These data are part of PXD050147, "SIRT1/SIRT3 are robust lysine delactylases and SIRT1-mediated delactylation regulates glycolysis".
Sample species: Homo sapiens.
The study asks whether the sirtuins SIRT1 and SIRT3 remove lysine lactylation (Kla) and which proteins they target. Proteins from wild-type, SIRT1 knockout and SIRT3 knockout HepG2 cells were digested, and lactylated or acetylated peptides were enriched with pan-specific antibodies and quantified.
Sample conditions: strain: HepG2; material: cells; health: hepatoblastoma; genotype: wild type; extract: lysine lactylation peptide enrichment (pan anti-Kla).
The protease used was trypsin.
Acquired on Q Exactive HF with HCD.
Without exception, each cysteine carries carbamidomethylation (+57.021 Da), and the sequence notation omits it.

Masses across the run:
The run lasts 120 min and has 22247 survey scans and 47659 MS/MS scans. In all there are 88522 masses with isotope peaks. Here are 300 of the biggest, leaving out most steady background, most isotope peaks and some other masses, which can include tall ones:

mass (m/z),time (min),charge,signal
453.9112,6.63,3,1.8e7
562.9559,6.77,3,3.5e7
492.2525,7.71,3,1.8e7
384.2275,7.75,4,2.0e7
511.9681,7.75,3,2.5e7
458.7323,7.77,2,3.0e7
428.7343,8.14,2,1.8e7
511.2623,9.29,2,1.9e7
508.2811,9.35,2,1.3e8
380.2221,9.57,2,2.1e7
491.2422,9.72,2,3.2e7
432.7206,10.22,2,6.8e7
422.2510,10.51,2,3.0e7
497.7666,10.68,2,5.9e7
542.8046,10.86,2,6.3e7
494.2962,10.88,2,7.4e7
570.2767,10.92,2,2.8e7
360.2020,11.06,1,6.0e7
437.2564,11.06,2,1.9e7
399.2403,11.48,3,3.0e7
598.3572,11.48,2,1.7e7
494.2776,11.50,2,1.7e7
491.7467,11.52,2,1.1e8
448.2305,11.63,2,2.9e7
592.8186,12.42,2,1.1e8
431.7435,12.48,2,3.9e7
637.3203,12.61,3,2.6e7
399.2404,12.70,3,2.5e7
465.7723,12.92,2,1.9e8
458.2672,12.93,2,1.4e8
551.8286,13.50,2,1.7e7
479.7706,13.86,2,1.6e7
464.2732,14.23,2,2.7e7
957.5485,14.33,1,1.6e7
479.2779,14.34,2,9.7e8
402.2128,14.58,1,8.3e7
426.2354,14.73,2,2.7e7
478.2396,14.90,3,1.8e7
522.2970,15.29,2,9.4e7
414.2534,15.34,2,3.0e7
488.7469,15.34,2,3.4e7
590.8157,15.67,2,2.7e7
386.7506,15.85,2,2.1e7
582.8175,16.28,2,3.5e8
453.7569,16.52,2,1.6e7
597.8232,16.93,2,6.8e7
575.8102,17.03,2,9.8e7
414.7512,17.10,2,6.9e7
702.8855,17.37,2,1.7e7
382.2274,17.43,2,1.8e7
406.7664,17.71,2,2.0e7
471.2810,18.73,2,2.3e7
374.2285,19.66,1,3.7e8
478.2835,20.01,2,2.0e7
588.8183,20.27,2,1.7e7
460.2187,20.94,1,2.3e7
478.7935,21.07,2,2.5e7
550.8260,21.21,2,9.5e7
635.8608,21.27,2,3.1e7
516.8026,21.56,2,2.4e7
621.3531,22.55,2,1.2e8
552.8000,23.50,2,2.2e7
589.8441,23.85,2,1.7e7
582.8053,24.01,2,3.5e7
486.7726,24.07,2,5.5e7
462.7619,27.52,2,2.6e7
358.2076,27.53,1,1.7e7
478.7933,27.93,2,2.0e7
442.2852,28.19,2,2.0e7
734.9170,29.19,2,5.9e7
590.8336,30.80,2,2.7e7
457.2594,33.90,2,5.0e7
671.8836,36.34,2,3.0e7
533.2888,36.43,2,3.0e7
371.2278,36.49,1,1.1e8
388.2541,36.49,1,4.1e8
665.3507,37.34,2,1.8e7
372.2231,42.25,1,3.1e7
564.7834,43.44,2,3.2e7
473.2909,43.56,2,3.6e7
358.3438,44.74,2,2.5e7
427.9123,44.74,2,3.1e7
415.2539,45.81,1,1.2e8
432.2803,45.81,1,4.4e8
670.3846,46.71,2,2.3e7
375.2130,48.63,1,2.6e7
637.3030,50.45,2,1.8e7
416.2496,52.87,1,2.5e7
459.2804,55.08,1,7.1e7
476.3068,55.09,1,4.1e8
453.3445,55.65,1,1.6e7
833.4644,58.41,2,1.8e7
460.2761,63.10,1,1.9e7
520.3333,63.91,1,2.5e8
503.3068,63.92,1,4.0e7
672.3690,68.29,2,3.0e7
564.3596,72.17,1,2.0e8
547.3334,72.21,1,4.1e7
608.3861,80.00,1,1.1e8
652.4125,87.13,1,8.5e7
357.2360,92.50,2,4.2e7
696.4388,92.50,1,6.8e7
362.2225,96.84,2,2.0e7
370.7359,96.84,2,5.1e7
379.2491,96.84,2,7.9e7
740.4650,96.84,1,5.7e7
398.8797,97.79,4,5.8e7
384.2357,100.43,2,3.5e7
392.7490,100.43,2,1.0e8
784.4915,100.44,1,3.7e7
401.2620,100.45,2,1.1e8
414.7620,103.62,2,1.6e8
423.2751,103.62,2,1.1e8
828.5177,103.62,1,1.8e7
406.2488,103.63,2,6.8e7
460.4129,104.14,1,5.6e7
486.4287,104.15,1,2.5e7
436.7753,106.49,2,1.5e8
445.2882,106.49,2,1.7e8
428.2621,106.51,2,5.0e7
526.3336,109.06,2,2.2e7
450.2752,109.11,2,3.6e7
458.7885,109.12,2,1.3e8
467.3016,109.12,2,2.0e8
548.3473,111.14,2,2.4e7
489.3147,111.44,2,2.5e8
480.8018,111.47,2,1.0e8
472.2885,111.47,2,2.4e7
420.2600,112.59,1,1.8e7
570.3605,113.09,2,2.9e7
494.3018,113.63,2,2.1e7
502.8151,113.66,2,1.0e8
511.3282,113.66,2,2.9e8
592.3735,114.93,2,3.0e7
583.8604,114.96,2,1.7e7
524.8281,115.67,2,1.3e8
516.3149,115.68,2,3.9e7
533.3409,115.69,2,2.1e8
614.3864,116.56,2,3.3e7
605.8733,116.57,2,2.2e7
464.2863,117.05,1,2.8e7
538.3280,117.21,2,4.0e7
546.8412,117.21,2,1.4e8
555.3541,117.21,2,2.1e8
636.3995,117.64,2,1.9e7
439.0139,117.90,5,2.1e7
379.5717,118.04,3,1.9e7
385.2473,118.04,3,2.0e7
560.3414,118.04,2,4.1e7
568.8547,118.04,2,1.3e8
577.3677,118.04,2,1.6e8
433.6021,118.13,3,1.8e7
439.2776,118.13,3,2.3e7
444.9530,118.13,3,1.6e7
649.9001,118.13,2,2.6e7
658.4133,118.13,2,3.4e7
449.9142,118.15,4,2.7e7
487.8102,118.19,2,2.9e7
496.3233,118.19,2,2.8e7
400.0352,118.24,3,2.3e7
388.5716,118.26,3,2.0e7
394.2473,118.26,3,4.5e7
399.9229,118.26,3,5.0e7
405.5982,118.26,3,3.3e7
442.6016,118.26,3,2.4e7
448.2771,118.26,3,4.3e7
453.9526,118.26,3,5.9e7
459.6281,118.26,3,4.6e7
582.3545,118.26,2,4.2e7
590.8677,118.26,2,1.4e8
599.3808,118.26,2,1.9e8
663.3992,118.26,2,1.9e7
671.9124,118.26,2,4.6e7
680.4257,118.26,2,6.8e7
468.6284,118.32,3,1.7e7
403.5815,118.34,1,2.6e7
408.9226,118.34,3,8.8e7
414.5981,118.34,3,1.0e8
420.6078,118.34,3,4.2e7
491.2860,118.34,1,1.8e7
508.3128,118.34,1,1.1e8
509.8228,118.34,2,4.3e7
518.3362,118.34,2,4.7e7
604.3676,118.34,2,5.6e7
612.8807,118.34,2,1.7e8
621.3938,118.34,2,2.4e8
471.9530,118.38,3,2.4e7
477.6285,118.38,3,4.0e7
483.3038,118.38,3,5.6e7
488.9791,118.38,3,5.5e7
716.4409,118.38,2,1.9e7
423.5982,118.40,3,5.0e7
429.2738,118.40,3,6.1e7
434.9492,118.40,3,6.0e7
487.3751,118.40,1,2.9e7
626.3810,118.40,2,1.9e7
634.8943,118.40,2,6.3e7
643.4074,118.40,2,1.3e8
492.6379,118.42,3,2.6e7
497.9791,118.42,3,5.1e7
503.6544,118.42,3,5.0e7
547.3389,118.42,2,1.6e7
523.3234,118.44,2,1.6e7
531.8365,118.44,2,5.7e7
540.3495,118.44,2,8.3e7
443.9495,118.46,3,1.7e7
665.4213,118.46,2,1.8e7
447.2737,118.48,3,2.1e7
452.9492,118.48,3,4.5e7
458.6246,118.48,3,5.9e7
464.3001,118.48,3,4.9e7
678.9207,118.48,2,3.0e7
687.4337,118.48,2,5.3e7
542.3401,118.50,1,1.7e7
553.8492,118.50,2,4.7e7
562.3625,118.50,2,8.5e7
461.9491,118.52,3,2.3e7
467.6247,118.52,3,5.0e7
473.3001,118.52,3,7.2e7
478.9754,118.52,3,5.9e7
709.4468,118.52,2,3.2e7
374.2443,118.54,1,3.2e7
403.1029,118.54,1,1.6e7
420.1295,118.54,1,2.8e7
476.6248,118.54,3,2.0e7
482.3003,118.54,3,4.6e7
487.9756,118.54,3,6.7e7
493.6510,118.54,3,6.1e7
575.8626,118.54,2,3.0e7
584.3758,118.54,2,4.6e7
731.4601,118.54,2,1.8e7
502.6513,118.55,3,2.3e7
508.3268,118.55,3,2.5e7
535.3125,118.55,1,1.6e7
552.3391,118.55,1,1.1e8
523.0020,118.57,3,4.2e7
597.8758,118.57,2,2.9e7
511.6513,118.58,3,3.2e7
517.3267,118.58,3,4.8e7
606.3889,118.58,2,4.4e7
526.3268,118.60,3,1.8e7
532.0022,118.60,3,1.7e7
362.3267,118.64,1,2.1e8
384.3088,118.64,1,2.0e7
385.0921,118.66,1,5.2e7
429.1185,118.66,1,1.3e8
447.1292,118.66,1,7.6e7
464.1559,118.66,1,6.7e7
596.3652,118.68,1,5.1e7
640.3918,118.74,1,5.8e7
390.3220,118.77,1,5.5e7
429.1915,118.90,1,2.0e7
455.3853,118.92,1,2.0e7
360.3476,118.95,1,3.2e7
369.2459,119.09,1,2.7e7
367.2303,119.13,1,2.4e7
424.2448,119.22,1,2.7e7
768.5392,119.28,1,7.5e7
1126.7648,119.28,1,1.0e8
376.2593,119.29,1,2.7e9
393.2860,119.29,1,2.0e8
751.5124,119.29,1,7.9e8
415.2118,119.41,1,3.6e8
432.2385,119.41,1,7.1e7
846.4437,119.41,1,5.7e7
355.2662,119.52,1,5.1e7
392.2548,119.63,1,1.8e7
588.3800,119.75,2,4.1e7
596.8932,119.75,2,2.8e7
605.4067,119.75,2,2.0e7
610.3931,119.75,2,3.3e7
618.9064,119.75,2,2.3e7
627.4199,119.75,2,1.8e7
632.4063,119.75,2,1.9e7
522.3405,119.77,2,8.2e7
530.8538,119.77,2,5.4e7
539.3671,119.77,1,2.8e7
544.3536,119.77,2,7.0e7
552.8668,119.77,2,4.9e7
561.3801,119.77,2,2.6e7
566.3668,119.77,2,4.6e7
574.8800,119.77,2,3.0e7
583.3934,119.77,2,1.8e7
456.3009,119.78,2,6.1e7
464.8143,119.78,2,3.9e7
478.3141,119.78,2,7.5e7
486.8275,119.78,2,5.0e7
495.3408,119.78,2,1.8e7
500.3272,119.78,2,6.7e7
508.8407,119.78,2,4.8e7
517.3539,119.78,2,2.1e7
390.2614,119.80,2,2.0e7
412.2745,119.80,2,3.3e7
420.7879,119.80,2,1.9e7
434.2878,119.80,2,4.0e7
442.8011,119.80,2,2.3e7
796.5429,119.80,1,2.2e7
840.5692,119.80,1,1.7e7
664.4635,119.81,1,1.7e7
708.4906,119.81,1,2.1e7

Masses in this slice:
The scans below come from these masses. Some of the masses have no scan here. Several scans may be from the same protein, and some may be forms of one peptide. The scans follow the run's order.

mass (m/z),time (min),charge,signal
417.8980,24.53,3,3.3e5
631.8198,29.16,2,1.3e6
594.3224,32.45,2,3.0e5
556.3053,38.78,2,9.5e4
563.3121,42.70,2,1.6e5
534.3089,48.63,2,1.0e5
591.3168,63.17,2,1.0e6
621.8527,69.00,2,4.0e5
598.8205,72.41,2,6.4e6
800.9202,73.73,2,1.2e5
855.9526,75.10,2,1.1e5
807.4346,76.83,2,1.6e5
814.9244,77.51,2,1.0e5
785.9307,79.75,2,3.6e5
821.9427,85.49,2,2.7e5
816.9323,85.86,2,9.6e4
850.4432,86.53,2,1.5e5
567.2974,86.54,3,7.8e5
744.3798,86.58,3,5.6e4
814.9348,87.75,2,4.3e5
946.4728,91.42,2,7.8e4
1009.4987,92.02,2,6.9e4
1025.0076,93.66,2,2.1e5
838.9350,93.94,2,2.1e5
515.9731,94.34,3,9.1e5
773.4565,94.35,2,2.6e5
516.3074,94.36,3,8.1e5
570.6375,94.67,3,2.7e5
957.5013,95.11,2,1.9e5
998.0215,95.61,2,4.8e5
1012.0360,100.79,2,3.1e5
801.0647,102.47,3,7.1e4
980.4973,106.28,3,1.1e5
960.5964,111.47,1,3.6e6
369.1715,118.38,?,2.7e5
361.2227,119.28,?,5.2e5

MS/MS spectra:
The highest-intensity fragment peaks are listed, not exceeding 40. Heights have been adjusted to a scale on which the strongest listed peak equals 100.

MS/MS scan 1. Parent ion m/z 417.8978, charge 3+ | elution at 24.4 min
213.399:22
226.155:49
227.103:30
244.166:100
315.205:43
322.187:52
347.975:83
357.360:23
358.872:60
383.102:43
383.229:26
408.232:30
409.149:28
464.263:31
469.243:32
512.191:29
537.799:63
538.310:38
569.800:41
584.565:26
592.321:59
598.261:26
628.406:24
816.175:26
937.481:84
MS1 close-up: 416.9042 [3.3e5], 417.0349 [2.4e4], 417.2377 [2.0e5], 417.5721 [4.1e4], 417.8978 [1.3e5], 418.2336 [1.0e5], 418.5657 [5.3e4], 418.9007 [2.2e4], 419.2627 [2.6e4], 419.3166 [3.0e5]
Interpreted peaks:
m/z 226.155: y2-H2O+
m/z 244.166: y2+
m/z 315.205: y3+
m/z 383.229: y6++
m/z 469.243: b7++
m/z 537.799: y9-CH4SO++
m/z 569.800: y9++
m/z 628.406: y5+
m/z 937.481: b7+
Possible identities: {"IPEM[Oxidation]HLK[Lactyl]APK": "moderate, 75%"}

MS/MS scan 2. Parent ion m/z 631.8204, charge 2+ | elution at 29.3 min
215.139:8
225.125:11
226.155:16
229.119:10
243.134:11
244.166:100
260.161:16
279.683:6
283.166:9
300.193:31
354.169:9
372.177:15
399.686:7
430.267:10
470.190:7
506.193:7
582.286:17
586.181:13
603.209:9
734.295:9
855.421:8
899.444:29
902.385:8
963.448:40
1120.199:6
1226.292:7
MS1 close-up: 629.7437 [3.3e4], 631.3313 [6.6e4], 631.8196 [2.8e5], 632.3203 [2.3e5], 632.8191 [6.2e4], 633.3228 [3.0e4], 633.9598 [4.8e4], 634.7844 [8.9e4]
Interpreted peaks:
m/z 226.155: y2-H2O+
m/z 244.166: y2+
m/z 283.166: b2-NH3+
m/z 300.193: b2+
m/z 430.267: y4+
m/z 582.286: y10++
m/z 899.444: y9-CH4SO+
m/z 963.448: y9+
Possible identities: {"VK[Lactyl]GDM[Oxidation]DVSVPK": "moderate, 75%"}

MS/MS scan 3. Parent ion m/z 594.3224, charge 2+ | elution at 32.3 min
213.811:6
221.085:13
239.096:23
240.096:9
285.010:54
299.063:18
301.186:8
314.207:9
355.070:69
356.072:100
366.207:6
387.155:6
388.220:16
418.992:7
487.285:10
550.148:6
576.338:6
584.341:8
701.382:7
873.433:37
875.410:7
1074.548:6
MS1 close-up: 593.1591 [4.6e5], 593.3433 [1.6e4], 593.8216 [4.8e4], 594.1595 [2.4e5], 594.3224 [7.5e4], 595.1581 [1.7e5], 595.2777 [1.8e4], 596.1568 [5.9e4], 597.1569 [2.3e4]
Interpreted peaks:
m/z 301.186: y3+
m/z 314.207: b2+
m/z 388.220: y4+
m/z 487.285: y5+
m/z 701.382: y7+
m/z 873.433: y9+
Possible identities: {"LK[Lactyl]GDVDVSGPK with an M+1 precursor": "strong, 90%"}

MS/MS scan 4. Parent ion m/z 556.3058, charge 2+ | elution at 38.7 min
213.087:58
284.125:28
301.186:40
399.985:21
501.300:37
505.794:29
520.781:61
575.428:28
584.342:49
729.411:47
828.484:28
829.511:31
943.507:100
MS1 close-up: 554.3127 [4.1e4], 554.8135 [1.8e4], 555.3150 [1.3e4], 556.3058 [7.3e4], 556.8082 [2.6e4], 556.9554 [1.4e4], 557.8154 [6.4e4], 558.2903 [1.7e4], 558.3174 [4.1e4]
Interpreted peaks:
m/z 213.087: int(PD)
m/z 284.125: b3+
m/z 301.186: y3+
m/z 501.300: y4+
m/z 520.781: y9++
m/z 729.411: y6+
m/z 828.484: y7+
m/z 943.507: y8+
Possible identities: {"APDVDIK[Lactyl]GPK": "strong, 90%"}

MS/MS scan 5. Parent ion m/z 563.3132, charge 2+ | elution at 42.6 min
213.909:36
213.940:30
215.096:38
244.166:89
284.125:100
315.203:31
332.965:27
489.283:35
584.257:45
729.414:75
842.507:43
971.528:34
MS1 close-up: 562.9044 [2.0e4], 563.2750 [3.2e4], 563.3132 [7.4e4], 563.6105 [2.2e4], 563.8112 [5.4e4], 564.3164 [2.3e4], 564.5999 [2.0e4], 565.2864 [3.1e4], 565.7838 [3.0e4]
Interpreted peaks:
m/z 244.166: y2+
m/z 284.125: b3+
m/z 315.203: y3+
m/z 729.414: y6+
m/z 842.507: y7+
m/z 971.528: y8+
Possible identities: {"GPEIDVK[Lactyl]APK": "moderate, 70%"}

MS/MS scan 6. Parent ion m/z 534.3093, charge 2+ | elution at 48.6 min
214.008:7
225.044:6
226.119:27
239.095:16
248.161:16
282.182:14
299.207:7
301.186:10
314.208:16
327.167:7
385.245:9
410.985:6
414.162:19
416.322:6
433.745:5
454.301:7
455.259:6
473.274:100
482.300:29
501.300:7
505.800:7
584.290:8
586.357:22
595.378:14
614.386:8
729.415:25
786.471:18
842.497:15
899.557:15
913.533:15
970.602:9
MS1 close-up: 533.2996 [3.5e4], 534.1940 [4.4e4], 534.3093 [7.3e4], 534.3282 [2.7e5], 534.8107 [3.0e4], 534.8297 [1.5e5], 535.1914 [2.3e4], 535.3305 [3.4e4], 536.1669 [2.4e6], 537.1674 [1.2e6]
Interpreted peaks:
m/z 226.119: b3+
m/z 282.182: int(PAL)
m/z 301.186: y3+
m/z 501.300: y4+
m/z 505.800: y9++
m/z 614.386: y5+
m/z 729.415: y6+
m/z 842.497: y7+
m/z 913.533: y8+
Possible identities: {"GPALDIK[Lactyl]GPK": "moderate, 75%"}

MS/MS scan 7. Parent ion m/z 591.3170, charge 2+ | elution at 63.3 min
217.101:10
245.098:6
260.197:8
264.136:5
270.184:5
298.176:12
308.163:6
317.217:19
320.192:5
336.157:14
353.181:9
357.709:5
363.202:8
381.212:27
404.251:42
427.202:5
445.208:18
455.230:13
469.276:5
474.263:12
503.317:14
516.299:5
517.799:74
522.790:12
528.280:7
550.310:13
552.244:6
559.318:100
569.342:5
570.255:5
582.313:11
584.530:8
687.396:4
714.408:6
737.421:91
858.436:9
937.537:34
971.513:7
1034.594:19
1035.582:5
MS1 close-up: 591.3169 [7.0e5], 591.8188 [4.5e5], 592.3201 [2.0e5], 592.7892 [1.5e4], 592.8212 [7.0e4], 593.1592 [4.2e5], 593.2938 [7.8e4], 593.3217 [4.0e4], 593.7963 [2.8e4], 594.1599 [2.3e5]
Interpreted peaks:
m/z 217.101: a2+
m/z 245.098: b2+
m/z 260.197: y2+
m/z 270.184: int(PK[Lactyl]-CO)
m/z 298.176: int(PK[Lactyl])
m/z 317.217: y3+
m/z 381.212: b3-CH4SO+
m/z 404.251: y4+
m/z 427.202: b3-H2O+
m/z 445.208: b3+
m/z 469.276: y8++
m/z 503.317: y5+
m/z 517.799: y9++
m/z 528.280: b4-CH4SO+
m/z 559.318: prec-CH4SO++
m/z 582.313: prec-H2O++
m/z 737.421: y7+
m/z 858.436: b8-CH4SO+
m/z 937.537: y8+
m/z 1034.594: y9+
Possible identities: {"M[Oxidation]PK[Lactyl]FSVSGLK": "strong, 90%"}

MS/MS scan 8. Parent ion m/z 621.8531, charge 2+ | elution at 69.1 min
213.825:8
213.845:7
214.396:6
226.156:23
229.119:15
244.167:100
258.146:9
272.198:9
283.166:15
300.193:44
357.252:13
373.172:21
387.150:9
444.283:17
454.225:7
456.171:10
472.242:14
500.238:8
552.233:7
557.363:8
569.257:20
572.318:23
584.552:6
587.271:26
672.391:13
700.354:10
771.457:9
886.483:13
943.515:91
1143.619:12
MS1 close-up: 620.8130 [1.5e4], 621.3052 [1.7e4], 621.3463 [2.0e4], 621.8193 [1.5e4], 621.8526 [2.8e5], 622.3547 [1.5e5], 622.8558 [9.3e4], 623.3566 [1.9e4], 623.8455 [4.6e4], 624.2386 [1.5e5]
Interpreted peaks:
m/z 226.156: y2-H2O+
m/z 229.119: int(DI)
m/z 244.167: y2+
m/z 258.146: int(K[Lactyl]G)
m/z 272.198: a2+
m/z 283.166: b2-NH3+
m/z 300.193: b2+
m/z 357.252: y3+
m/z 373.172: int(K[Lactyl]GD)
m/z 387.150: int(GDVD)
m/z 444.283: y4+
m/z 454.225: b4-H2O+
m/z 472.242: b4+
m/z 557.363: y5+
m/z 572.318: y10++
m/z 672.391: y6+
m/z 771.457: y7+
m/z 886.483: y8+
m/z 943.515: y9+
m/z 1143.619: y10+
Possible identities: {"VK[Lactyl]GDVDISLPK": "strong, 90%"}

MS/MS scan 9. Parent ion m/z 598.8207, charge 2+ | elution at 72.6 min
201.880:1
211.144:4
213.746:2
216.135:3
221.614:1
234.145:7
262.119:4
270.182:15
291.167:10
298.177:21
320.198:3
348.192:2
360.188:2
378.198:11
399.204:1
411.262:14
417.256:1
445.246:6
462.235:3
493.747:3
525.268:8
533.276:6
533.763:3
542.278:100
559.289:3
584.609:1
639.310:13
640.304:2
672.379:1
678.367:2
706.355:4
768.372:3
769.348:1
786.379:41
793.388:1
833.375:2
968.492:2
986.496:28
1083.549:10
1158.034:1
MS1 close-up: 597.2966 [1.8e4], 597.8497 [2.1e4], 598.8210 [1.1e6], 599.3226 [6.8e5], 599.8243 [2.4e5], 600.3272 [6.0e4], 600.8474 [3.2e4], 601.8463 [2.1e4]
Interpreted peaks:
m/z 211.144: b2+
m/z 216.135: y2-H2O+
m/z 234.145: y2+
m/z 262.119: int(FN)
m/z 270.182: int(PK[Lactyl]-CO)
m/z 291.167: y3+
m/z 298.177: int(PK[Lactyl])
m/z 320.198: int(K[Lactyl]F-CO)
m/z 348.192: int(K[Lactyl]F)
m/z 360.188: y4-H2O+
m/z 378.198: y4+
m/z 411.262: b3+
m/z 445.246: int(PK[Lactyl]F)
m/z 462.235: int(K[Lactyl]FN)
m/z 493.747: y8++
m/z 525.268: y5+
m/z 533.276: y9-H2O++
m/z 533.763: y9-NH3++
m/z 542.278: y9++
m/z 559.289: int(PK[Lactyl]FN)
m/z 639.310: y6+
m/z 672.379: b5+
m/z 706.355: int(PK[Lactyl]FNF)
m/z 768.372: y7-H2O+
m/z 769.348: y7-NH3+
m/z 786.379: y7+
m/z 793.388: int(PK[Lactyl]FNFS)
m/z 968.492: y8-H2O+
m/z 986.496: y8+
m/z 1083.549: y9+
Possible identities: {"LPK[Lactyl]FNFSGSK": "strong, 90%"}

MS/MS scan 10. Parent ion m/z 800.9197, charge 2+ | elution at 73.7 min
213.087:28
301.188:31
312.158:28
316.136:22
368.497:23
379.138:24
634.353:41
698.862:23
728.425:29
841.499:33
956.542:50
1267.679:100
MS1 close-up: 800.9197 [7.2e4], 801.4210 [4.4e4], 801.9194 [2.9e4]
Interpreted peaks:
m/z 213.087: int(PD)
m/z 301.188: y3+
m/z 316.136: b3-H2O+
m/z 634.353: y11++
m/z 698.862: y12-H2O++
m/z 728.425: y6+
m/z 841.499: y7+
m/z 956.542: y8+
m/z 1267.679: y11+
Possible identities: {"VSM[Oxidation]PDVDLNLK[Lactyl]GPK": "very weak, 35%"}

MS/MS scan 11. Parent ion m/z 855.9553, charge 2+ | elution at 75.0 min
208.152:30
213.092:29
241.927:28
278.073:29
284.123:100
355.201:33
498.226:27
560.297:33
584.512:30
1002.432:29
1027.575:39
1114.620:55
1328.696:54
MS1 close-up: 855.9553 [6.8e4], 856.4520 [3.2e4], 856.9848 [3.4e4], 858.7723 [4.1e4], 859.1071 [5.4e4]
Interpreted peaks:
m/z 284.123: b3+
m/z 498.226: b5+
m/z 560.297: y5+
m/z 1027.575: y9+
m/z 1114.620: y10+
m/z 1328.696: y12+
Possible identities: {"GPEVDVSGPK[Lactyl]LNIEGK": "very weak, 35%"}

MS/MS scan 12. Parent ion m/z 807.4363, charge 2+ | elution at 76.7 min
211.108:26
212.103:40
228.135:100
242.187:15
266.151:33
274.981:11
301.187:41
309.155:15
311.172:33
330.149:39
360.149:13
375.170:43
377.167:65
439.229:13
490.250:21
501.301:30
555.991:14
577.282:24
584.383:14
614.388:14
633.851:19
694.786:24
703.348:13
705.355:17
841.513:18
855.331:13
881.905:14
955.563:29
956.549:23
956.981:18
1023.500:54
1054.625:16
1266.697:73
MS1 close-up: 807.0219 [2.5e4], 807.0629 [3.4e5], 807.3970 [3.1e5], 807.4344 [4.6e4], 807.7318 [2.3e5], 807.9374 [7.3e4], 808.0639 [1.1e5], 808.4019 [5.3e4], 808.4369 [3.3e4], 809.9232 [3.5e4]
Interpreted peaks:
m/z 301.187: y3+
m/z 330.149: b3-H2O+
m/z 501.301: y4+
m/z 614.388: y5+
m/z 633.851: y11++
m/z 841.513: y7+
m/z 955.563: y8+
m/z 1054.625: y9+
m/z 1266.697: y11+
Possible identities: {"ISM[Oxidation]PDVNLNLK[Lactyl]GPK": "moderate, 75%"}

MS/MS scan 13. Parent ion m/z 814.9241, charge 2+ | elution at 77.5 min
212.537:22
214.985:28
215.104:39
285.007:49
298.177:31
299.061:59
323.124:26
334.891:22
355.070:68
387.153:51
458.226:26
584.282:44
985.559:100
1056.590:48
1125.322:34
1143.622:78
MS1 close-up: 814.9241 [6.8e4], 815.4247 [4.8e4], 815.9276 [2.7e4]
Interpreted peaks:
m/z 387.153: b4+
m/z 985.559: y8+
m/z 1056.590: y9+
m/z 1143.622: y10+
Possible identities: {"GDVDVSAPK[Lactyl]LEGELK": "very weak, 25%", "GDVDVSAPKLEGELK[Lactyl]": "very weak, 15%"}
The peaks do not settle the modification site.

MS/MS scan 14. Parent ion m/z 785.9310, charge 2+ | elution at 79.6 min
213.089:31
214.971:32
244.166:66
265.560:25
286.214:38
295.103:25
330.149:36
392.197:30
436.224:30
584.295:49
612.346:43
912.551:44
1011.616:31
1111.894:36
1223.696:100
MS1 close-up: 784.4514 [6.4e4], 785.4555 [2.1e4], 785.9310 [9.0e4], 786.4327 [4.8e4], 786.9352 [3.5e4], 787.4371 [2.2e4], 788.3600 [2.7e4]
Interpreted peaks:
m/z 244.166: y2+
m/z 330.149: b3-H2O+
m/z 612.346: y11++
m/z 912.551: y8+
m/z 1011.616: y9+
m/z 1223.696: y11+
Possible identities: {"ISM[Oxidation]PDVGLNLK[Lactyl]APK": "very weak, 35%"}

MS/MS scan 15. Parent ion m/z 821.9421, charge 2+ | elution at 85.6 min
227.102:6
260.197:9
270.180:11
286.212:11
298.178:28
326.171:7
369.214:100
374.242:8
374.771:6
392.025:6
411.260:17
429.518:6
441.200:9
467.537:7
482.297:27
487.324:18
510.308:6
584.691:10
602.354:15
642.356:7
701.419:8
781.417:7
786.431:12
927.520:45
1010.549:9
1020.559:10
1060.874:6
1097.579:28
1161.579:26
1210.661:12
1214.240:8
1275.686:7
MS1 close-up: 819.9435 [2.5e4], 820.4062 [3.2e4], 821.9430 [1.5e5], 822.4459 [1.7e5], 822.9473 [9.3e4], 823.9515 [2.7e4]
Interpreted peaks:
m/z 227.102: int(PE)
m/z 260.197: y2+
m/z 270.180: int(PK[Lactyl]-CO)
m/z 298.178: int(PK[Lactyl])
m/z 326.171: int(PEV)
m/z 369.214: b3+
m/z 374.242: y3+
m/z 411.260: int(PK[Lactyl]I)
m/z 441.200: int(PEVD)
m/z 482.297: b4+
m/z 487.324: y4+
m/z 602.354: y5+
m/z 701.419: y6+
m/z 786.431: y13++
m/z 927.520: y8+
m/z 1010.549: y9-CH4SO+
m/z 1097.579: y10-CH4SO+
m/z 1161.579: y10+
Possible identities: {"APK[Lactyl]ISM[Oxidation]PEVDLNLK": "moderate, 75%"}

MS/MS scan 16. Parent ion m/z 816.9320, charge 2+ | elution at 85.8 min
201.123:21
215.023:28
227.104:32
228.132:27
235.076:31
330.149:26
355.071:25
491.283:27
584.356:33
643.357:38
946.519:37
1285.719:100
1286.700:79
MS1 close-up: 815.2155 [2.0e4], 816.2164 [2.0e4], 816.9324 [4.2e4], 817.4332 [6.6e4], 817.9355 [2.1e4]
Interpreted peaks:
m/z 201.123: b2+
m/z 227.104: int(PE)
m/z 228.132: int(LN)
m/z 235.076: int(SM[Oxidation])
m/z 330.149: b3-H2O+
m/z 491.283: y4+
m/z 643.357: y11++
m/z 946.519: y8+
m/z 1285.719: y11+
Possible identities: {"ISM[Oxidation]PEIDLNLK[Lactyl]GSK": "very weak, 35%"}

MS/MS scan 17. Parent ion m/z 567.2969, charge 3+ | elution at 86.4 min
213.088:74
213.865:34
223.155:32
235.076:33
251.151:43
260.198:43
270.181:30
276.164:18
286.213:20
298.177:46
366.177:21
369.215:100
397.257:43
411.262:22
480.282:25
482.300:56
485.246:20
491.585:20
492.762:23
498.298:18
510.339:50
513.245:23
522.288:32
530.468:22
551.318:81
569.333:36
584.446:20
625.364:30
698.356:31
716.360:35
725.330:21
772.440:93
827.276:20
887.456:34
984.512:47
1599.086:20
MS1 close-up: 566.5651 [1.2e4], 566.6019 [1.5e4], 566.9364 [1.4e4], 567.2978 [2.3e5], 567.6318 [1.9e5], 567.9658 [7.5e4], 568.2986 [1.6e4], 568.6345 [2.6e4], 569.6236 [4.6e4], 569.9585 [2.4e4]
Interpreted peaks: none made
Possible identities: unidentified

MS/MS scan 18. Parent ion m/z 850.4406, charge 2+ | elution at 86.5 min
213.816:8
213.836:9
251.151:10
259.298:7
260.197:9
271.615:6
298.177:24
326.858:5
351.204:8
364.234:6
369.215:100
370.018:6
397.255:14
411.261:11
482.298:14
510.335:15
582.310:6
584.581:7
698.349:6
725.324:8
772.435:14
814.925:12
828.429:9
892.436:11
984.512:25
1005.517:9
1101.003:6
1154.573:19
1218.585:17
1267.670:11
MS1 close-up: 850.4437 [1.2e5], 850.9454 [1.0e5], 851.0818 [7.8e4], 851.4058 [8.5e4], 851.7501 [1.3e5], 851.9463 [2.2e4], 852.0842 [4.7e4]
Interpreted peaks:
m/z 251.151: int(LH)
m/z 260.197: y2+
m/z 298.177: int(PK[Lactyl])
m/z 351.204: b3-H2O+
m/z 364.234: int(LHL)
m/z 369.215: b3+
m/z 397.255: y3+
m/z 411.261: int(PK[Lactyl]I)
m/z 482.298: b4+
m/z 510.335: y4+
m/z 698.349: b6-H2O+
m/z 725.324: int(PDFDLH)
m/z 772.435: y6+
m/z 814.925: y13++
m/z 984.512: y8+
m/z 1218.585: y10+
m/z 1267.670: y11-CH4SO+
Possible identities: {"APK[Lactyl]ISM[Oxidation]PDFDLHLK": "strong, 90%"}

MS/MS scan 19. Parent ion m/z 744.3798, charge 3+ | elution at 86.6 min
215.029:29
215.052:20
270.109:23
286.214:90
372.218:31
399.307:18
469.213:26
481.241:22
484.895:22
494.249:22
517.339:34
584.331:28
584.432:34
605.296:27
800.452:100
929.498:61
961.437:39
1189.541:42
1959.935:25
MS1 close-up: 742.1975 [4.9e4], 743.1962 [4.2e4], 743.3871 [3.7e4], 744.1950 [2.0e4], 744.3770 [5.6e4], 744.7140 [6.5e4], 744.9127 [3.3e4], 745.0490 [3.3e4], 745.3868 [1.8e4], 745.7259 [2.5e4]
Interpreted peaks:
m/z 270.109: int(GPD)
m/z 372.218: y6++
m/z 517.339: y4+
m/z 605.296: b6+
m/z 800.452: y7+
m/z 929.498: y8+
m/z 961.437: b10+
m/z 1189.541: b12+
Possible identities: {"GPHVDVSGPDIDIEGPEGK[Lactyl]LK": "weak, 40%"}

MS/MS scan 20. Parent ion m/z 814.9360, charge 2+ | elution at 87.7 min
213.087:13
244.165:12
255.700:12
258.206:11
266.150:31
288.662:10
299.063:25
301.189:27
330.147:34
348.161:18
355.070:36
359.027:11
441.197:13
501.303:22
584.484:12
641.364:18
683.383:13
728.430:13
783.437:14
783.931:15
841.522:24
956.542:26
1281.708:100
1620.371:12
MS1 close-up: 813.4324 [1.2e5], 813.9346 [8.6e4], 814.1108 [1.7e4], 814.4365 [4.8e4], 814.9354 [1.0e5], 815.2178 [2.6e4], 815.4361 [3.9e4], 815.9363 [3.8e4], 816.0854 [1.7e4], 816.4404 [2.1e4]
Interpreted peaks:
m/z 244.165: y2+
m/z 301.189: y3+
m/z 330.147: b3-H2O+
m/z 348.161: b3+
m/z 441.197: int(PEVD)
m/z 501.303: y4+
m/z 641.364: y11++
m/z 728.430: y6+
m/z 841.522: y7+
m/z 956.542: y8+
m/z 1281.708: y11+
Possible identities: {"ISM[Oxidation]PEVDLNLK[Lactyl]GPK": "moderate, 75%"}

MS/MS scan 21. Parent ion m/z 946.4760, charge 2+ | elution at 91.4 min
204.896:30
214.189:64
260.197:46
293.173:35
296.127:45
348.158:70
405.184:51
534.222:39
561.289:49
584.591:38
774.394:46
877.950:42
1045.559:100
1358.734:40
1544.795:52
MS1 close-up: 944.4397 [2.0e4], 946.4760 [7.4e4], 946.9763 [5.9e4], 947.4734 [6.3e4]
Interpreted peaks:
m/z 260.197: y2+
m/z 348.158: b2+
m/z 405.184: b3+
m/z 534.222: b4+
m/z 561.289: y5+
m/z 774.394: y7+
m/z 1045.559: y10+
m/z 1358.734: y13+
m/z 1544.795: y15+
Possible identities: {"M[Oxidation]K[Lactyl]GEVDVSLANVEGDLK": "weak, 40%"}

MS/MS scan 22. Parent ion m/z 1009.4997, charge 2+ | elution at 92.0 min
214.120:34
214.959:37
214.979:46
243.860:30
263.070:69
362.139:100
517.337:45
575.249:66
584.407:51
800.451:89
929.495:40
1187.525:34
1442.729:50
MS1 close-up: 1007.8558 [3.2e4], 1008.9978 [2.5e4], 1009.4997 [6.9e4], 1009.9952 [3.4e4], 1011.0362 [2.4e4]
Interpreted peaks:
m/z 214.120: int(VN)
m/z 263.070: b2+
m/z 362.139: b3+
m/z 517.337: y4+
m/z 575.249: b5+
m/z 800.451: y7+
m/z 929.495: y8+
m/z 1442.729: y13+
Possible identities: {"M[Oxidation]DVNVGDIDIEGPEGK[Lactyl]LK with an M+1 precursor": "weak, 40%"}

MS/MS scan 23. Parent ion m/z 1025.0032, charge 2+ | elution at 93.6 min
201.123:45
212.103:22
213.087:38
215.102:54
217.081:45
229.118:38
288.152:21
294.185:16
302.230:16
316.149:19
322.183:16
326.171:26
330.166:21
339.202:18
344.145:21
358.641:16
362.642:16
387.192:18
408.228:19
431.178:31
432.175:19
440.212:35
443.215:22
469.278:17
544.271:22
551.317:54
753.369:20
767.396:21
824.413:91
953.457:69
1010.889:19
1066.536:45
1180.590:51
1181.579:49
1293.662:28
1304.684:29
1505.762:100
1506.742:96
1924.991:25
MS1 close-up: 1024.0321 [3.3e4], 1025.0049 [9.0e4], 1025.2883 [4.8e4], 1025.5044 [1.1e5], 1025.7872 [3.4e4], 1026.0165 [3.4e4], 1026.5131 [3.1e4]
Interpreted peaks:
m/z 201.123: int(DI-CO)
m/z 213.087: int(PD)
m/z 215.102: b2+
m/z 217.081: int(DT)
m/z 229.118: int(DI)
m/z 294.185: y2+
m/z 326.171: int(PDI)
m/z 330.166: int(IDT)
m/z 344.145: int(DID)
m/z 440.212: int(PDIN)
m/z 443.215: b4+
m/z 544.271: b5+
m/z 551.317: y4+
m/z 753.369: y13++
m/z 767.396: y6+
m/z 824.413: y7+
m/z 953.457: y8+
m/z 1066.536: y9+
m/z 1180.590: y10+
m/z 1293.662: y11+
m/z 1505.762: y13+
Possible identities: {"VDIDTPDINIEGSEGK[Lactyl]FK": "strong, 90%"}

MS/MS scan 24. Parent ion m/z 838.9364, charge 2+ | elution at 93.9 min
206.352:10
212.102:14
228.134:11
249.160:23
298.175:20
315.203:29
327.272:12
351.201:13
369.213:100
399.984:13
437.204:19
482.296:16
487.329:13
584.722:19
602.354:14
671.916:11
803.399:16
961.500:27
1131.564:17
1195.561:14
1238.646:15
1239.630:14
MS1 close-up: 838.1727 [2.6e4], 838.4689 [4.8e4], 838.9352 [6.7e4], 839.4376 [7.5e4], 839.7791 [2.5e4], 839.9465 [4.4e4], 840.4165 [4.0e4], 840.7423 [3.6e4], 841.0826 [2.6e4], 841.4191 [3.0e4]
Interpreted peaks:
m/z 228.134: int(LN)
m/z 298.175: int(PK[Lactyl])
m/z 351.201: b3-H2O+
m/z 369.213: b3+
m/z 482.296: b4+
m/z 487.329: y4+
m/z 602.354: y5+
m/z 803.399: y13++
m/z 961.500: y8+
m/z 1131.564: y10-CH4SO+
m/z 1195.561: y10+
m/z 1239.630: b11-CH4SO+
Possible identities: {"APK[Lactyl]ISM[Oxidation]PDFDLNLK": "weak, 40%"}

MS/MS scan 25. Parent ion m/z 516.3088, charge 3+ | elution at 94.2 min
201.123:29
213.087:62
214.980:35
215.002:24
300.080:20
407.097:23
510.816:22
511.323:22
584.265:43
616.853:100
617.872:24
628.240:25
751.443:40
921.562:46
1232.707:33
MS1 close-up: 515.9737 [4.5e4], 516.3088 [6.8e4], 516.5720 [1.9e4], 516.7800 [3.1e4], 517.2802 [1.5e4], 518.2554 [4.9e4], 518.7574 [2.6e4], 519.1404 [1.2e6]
Interpreted peaks:
m/z 201.123: b2+
m/z 213.087: int(PD)
m/z 510.816: y9++
m/z 616.853: y11++
m/z 751.443: y6+
m/z 921.562: y8+
m/z 1232.707: y11+
Possible identities: {"ISIPDVGLHLK[Lactyl]GPK with an M+1 precursor": "very weak, 35%"}

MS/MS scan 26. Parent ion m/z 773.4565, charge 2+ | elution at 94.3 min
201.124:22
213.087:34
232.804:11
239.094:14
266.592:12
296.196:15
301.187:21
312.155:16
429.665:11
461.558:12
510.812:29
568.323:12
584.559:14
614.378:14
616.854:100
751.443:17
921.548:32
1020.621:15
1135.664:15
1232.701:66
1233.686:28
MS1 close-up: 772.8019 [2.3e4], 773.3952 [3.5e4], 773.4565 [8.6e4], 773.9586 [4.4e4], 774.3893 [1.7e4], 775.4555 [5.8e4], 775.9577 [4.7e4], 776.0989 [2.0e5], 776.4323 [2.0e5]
Interpreted peaks:
m/z 201.124: b2+
m/z 213.087: int(PD)
m/z 296.196: b3-H2O+
m/z 301.187: y3+
m/z 312.155: int(PDV)
m/z 510.812: y9++
m/z 568.323: y10++
m/z 614.378: y5+
m/z 616.854: y11++
m/z 751.443: y6+
m/z 921.548: y8+
m/z 1020.621: y9+
m/z 1135.664: y10+
m/z 1232.701: y11+
Possible identities: {"ISIPDVGLHLK[Lactyl]GPK": "strong, 85%"}

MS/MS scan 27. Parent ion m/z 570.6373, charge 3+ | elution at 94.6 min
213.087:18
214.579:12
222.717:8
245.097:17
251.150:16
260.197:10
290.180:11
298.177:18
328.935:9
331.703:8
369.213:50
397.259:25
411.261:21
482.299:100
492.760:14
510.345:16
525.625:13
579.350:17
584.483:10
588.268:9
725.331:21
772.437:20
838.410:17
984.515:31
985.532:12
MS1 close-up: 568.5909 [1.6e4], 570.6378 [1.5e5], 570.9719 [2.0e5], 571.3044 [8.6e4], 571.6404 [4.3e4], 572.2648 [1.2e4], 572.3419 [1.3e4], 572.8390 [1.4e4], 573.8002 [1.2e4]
Interpreted peaks:
m/z 213.087: int(PD)
m/z 245.097: int(PM[Oxidation])
m/z 251.150: int(LH)
m/z 260.197: y2+
m/z 290.180: b5++
m/z 298.177: int(PK[Lactyl])
m/z 369.213: b3+
m/z 397.259: y3+
m/z 411.261: int(PK[Lactyl]I)
m/z 482.299: b4+
m/z 492.760: y8++
m/z 510.345: y4+
m/z 579.350: b5+
m/z 588.268: int(PDFDL)
m/z 725.331: int(PDFDLH)
m/z 772.437: y6+
m/z 984.515: y8+
Possible identities: {"APK[Lactyl]IPM[Oxidation]PDFDLHLK": "moderate, 65%"}

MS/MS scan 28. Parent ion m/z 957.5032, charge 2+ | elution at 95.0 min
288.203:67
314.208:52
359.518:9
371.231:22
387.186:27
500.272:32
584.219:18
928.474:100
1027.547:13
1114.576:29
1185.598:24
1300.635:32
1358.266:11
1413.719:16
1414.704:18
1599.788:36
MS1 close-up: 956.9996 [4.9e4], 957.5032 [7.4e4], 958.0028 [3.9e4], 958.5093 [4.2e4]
Interpreted peaks:
m/z 288.203: y2+
m/z 314.208: b2+
m/z 371.231: b3+
m/z 387.186: int(K[Lactyl]GE)
m/z 500.272: b4+
m/z 928.474: y8+
m/z 1027.547: y9+
m/z 1114.576: y10+
m/z 1300.635: y12+
m/z 1413.719: y13+
m/z 1599.788: y15+
Possible identities: {"LK[Lactyl]GEIDASVPELEGDLR with an M+1 precursor": "strong, 90%"}

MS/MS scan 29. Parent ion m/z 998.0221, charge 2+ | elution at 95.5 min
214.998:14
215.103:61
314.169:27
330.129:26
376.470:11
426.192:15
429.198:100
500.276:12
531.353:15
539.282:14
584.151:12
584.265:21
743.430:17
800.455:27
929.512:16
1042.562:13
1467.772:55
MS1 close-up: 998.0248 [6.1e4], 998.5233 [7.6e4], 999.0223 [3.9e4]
Interpreted peaks:
m/z 215.103: b2+
m/z 314.169: b3+
m/z 330.129: int(DVD)
m/z 429.198: b4+
m/z 500.276: int(DAK[Lactyl]L)
m/z 531.353: y4+
m/z 539.282: int(PDVNI)
m/z 743.430: y6+
m/z 800.455: y7+
m/z 1467.772: y13+
Possible identities: {"VDVDVPDVNIEGPDAK[Lactyl]LK": "strong, 85%"}

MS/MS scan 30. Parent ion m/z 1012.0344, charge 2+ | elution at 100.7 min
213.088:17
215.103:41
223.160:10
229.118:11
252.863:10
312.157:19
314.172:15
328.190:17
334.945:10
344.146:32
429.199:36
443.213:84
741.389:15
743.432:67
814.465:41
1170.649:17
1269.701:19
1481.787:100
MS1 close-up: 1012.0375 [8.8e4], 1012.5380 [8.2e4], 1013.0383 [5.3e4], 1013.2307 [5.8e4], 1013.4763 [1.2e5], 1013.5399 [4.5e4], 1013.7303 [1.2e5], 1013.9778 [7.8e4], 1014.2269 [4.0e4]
Interpreted peaks:
m/z 213.088: int(PD)
m/z 215.103: b2+
m/z 229.118: int(DI)
m/z 312.157: int(DVP)
m/z 314.172: int(LEA)
m/z 328.190: b3+
m/z 344.146: int(DID)
m/z 443.213: b4+
m/z 741.389: y13++
m/z 743.432: y6+
m/z 814.465: y7+
m/z 1170.649: y10+
m/z 1269.701: y11+
m/z 1481.787: y13+
Possible identities: {"VDIDVPDVNLEAPEGK[Lactyl]LK": "very weak, 35%"}

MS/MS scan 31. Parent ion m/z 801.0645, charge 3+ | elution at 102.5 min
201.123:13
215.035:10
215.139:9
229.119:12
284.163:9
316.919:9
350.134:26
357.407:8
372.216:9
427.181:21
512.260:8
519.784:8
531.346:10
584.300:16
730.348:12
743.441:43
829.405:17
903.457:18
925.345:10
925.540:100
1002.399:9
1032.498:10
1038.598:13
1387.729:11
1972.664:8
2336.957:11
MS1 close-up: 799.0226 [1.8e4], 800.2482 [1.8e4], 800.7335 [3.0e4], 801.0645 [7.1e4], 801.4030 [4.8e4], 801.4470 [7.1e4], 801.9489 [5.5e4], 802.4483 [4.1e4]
Interpreted peaks:
m/z 372.216: y6++
m/z 427.181: int(PDVD)
m/z 531.346: y4+
m/z 829.405: b8+
m/z 903.457: y7+
m/z 1032.498: y8+
Possible identities: {"GPFVEAEVPDVDLECPDAK[Lactyl]LK with an M+1 precursor": "very weak, 35%", "GPFVEAEVPDVDLECPDAKLK[Lactyl] with an M+1 precursor": "very weak, 5%"}
The peaks do not settle the modification site.

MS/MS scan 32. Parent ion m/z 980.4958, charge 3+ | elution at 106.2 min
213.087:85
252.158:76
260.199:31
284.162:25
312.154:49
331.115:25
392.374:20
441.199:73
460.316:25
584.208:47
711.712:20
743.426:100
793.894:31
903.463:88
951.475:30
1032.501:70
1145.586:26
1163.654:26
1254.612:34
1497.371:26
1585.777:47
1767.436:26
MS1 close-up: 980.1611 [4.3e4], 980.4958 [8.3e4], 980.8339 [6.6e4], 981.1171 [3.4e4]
Interpreted peaks:
m/z 213.087: int(PD)
m/z 260.199: y2+
m/z 284.162: int(PSV)
m/z 312.154: int(VPD)
m/z 441.199: int(EVPD)
m/z 460.316: y3+
m/z 743.426: y6+
m/z 903.463: y7+
m/z 951.475: b10-H2O+
m/z 1032.501: y8+
m/z 1145.586: y9+
m/z 1254.612: b13+
m/z 1585.777: y13+
Possible identities: {"LEGDLTGPSVGVEVPDVELECPDAK[Lactyl]LK with an M+1 precursor": "weak, 40%"}

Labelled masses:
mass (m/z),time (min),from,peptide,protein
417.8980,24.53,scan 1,IPEM[Oxidation]HLK[Lactyl]APK (uncertain),"AHNAK, if the peptide is right"
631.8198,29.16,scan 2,VK[Lactyl]GDM[Oxidation]DVSVPK (uncertain),"AHNAK, if the peptide is right"
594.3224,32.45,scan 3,LK[Lactyl]GDVDVSGPK with an M+1 precursor,AHNAK
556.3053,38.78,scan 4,APDVDIK[Lactyl]GPK,AHNAK
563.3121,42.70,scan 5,GPEIDVK[Lactyl]APK (uncertain),"AHNAK, if the peptide is right"
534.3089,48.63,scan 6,GPALDIK[Lactyl]GPK (uncertain),"AHNAK, if the peptide is right"
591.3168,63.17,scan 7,M[Oxidation]PK[Lactyl]FSVSGLK,AHNAK
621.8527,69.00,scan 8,VK[Lactyl]GDVDISLPK,AHNAK
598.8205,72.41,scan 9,LPK[Lactyl]FNFSGSK,AHNAK
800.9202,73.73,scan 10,VSM[Oxidation]PDVDLNLK[Lactyl]GPK (only a guess),"AHNAK, if the peptide is right"
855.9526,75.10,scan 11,GPEVDVSGPK[Lactyl]LNIEGK (only a guess),"AHNAK, if the peptide is right"
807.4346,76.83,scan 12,ISM[Oxidation]PDVNLNLK[Lactyl]GPK (uncertain),"AHNAK, if the peptide is right"
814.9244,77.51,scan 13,GDVDVSAPK[Lactyl]LEGELK (only a guess),"AHNAK, if the peptide is right"
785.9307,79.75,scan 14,ISM[Oxidation]PDVGLNLK[Lactyl]APK (only a guess),"AHNAK, if the peptide is right"
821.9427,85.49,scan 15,APK[Lactyl]ISM[Oxidation]PEVDLNLK (uncertain),"AHNAK, if the peptide is right"
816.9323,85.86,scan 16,ISM[Oxidation]PEIDLNLK[Lactyl]GSK (only a guess),"AHNAK, if the peptide is right"
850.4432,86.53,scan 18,APK[Lactyl]ISM[Oxidation]PDFDLHLK,AHNAK
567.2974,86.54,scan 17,unknown,-
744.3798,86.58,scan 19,GPHVDVSGPDIDIEGPEGK[Lactyl]LK (only a guess),"AHNAK, if the peptide is right"
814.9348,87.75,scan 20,ISM[Oxidation]PEVDLNLK[Lactyl]GPK (uncertain),"AHNAK, if the peptide is right"
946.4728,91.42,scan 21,M[Oxidation]K[Lactyl]GEVDVSLANVEGDLK (only a guess),"AHNAK, if the peptide is right"
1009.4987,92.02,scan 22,M[Oxidation]DVNVGDIDIEGPEGK[Lactyl]LK with an M+1 precursor (only a guess),"AHNAK, if the peptide is right"
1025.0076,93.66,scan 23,VDIDTPDINIEGSEGK[Lactyl]FK,AHNAK
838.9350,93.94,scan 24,APK[Lactyl]ISM[Oxidation]PDFDLNLK (only a guess),"AHNAK, if the peptide is right"
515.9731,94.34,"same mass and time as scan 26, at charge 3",ISIPDVGLHLK[Lactyl]GPK,AHNAK
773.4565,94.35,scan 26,ISIPDVGLHLK[Lactyl]GPK,AHNAK
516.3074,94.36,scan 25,ISIPDVGLHLK[Lactyl]GPK with an M+1 precursor (only a guess),"AHNAK, if the peptide is right"
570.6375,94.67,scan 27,APK[Lactyl]IPM[Oxidation]PDFDLHLK (uncertain),"AHNAK, if the peptide is right"
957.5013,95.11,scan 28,LK[Lactyl]GEIDASVPELEGDLR with an M+1 precursor,AHNAK
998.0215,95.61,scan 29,VDVDVPDVNIEGPDAK[Lactyl]LK,AHNAK
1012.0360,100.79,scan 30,VDIDVPDVNLEAPEGK[Lactyl]LK (only a guess),"AHNAK, if the peptide is right"
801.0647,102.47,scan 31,GPFVEAEVPDVDLECPDAK[Lactyl]LK with an M+1 precursor (only a guess),"AHNAK, if the peptide is right"
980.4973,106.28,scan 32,LEGDLTGPSVGVEVPDVELECPDAK[Lactyl]LK with an M+1 precursor (only a guess),"AHNAK, if the peptide is right"
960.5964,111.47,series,"probably an ethoxylated polymer, in a series 44.026 Da apart in neutral mass",-
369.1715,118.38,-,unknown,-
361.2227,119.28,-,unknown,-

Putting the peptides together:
- Scans 3, 4, 7, 8, 9, 18, 23, 26, 28 and 29: 10 peptides of Neuroblast differentiation-associated protein AHNAK (AHNAK, Q09666). These scans cover residues 1451-1464, 1482-1491, 1795-1811, 2576-2589, 2977-2987, 3186-3203, 3307-3317, 3354-3363, 3479-3488 and 3712-3729 of its 5890 residues. Scans 1, 2, 5, 6, 10, 11, 12, 13, 14, 15, 16, 19, 20, 21, 22, 24, 25, 27, 30, 31 and 32 may belong here too.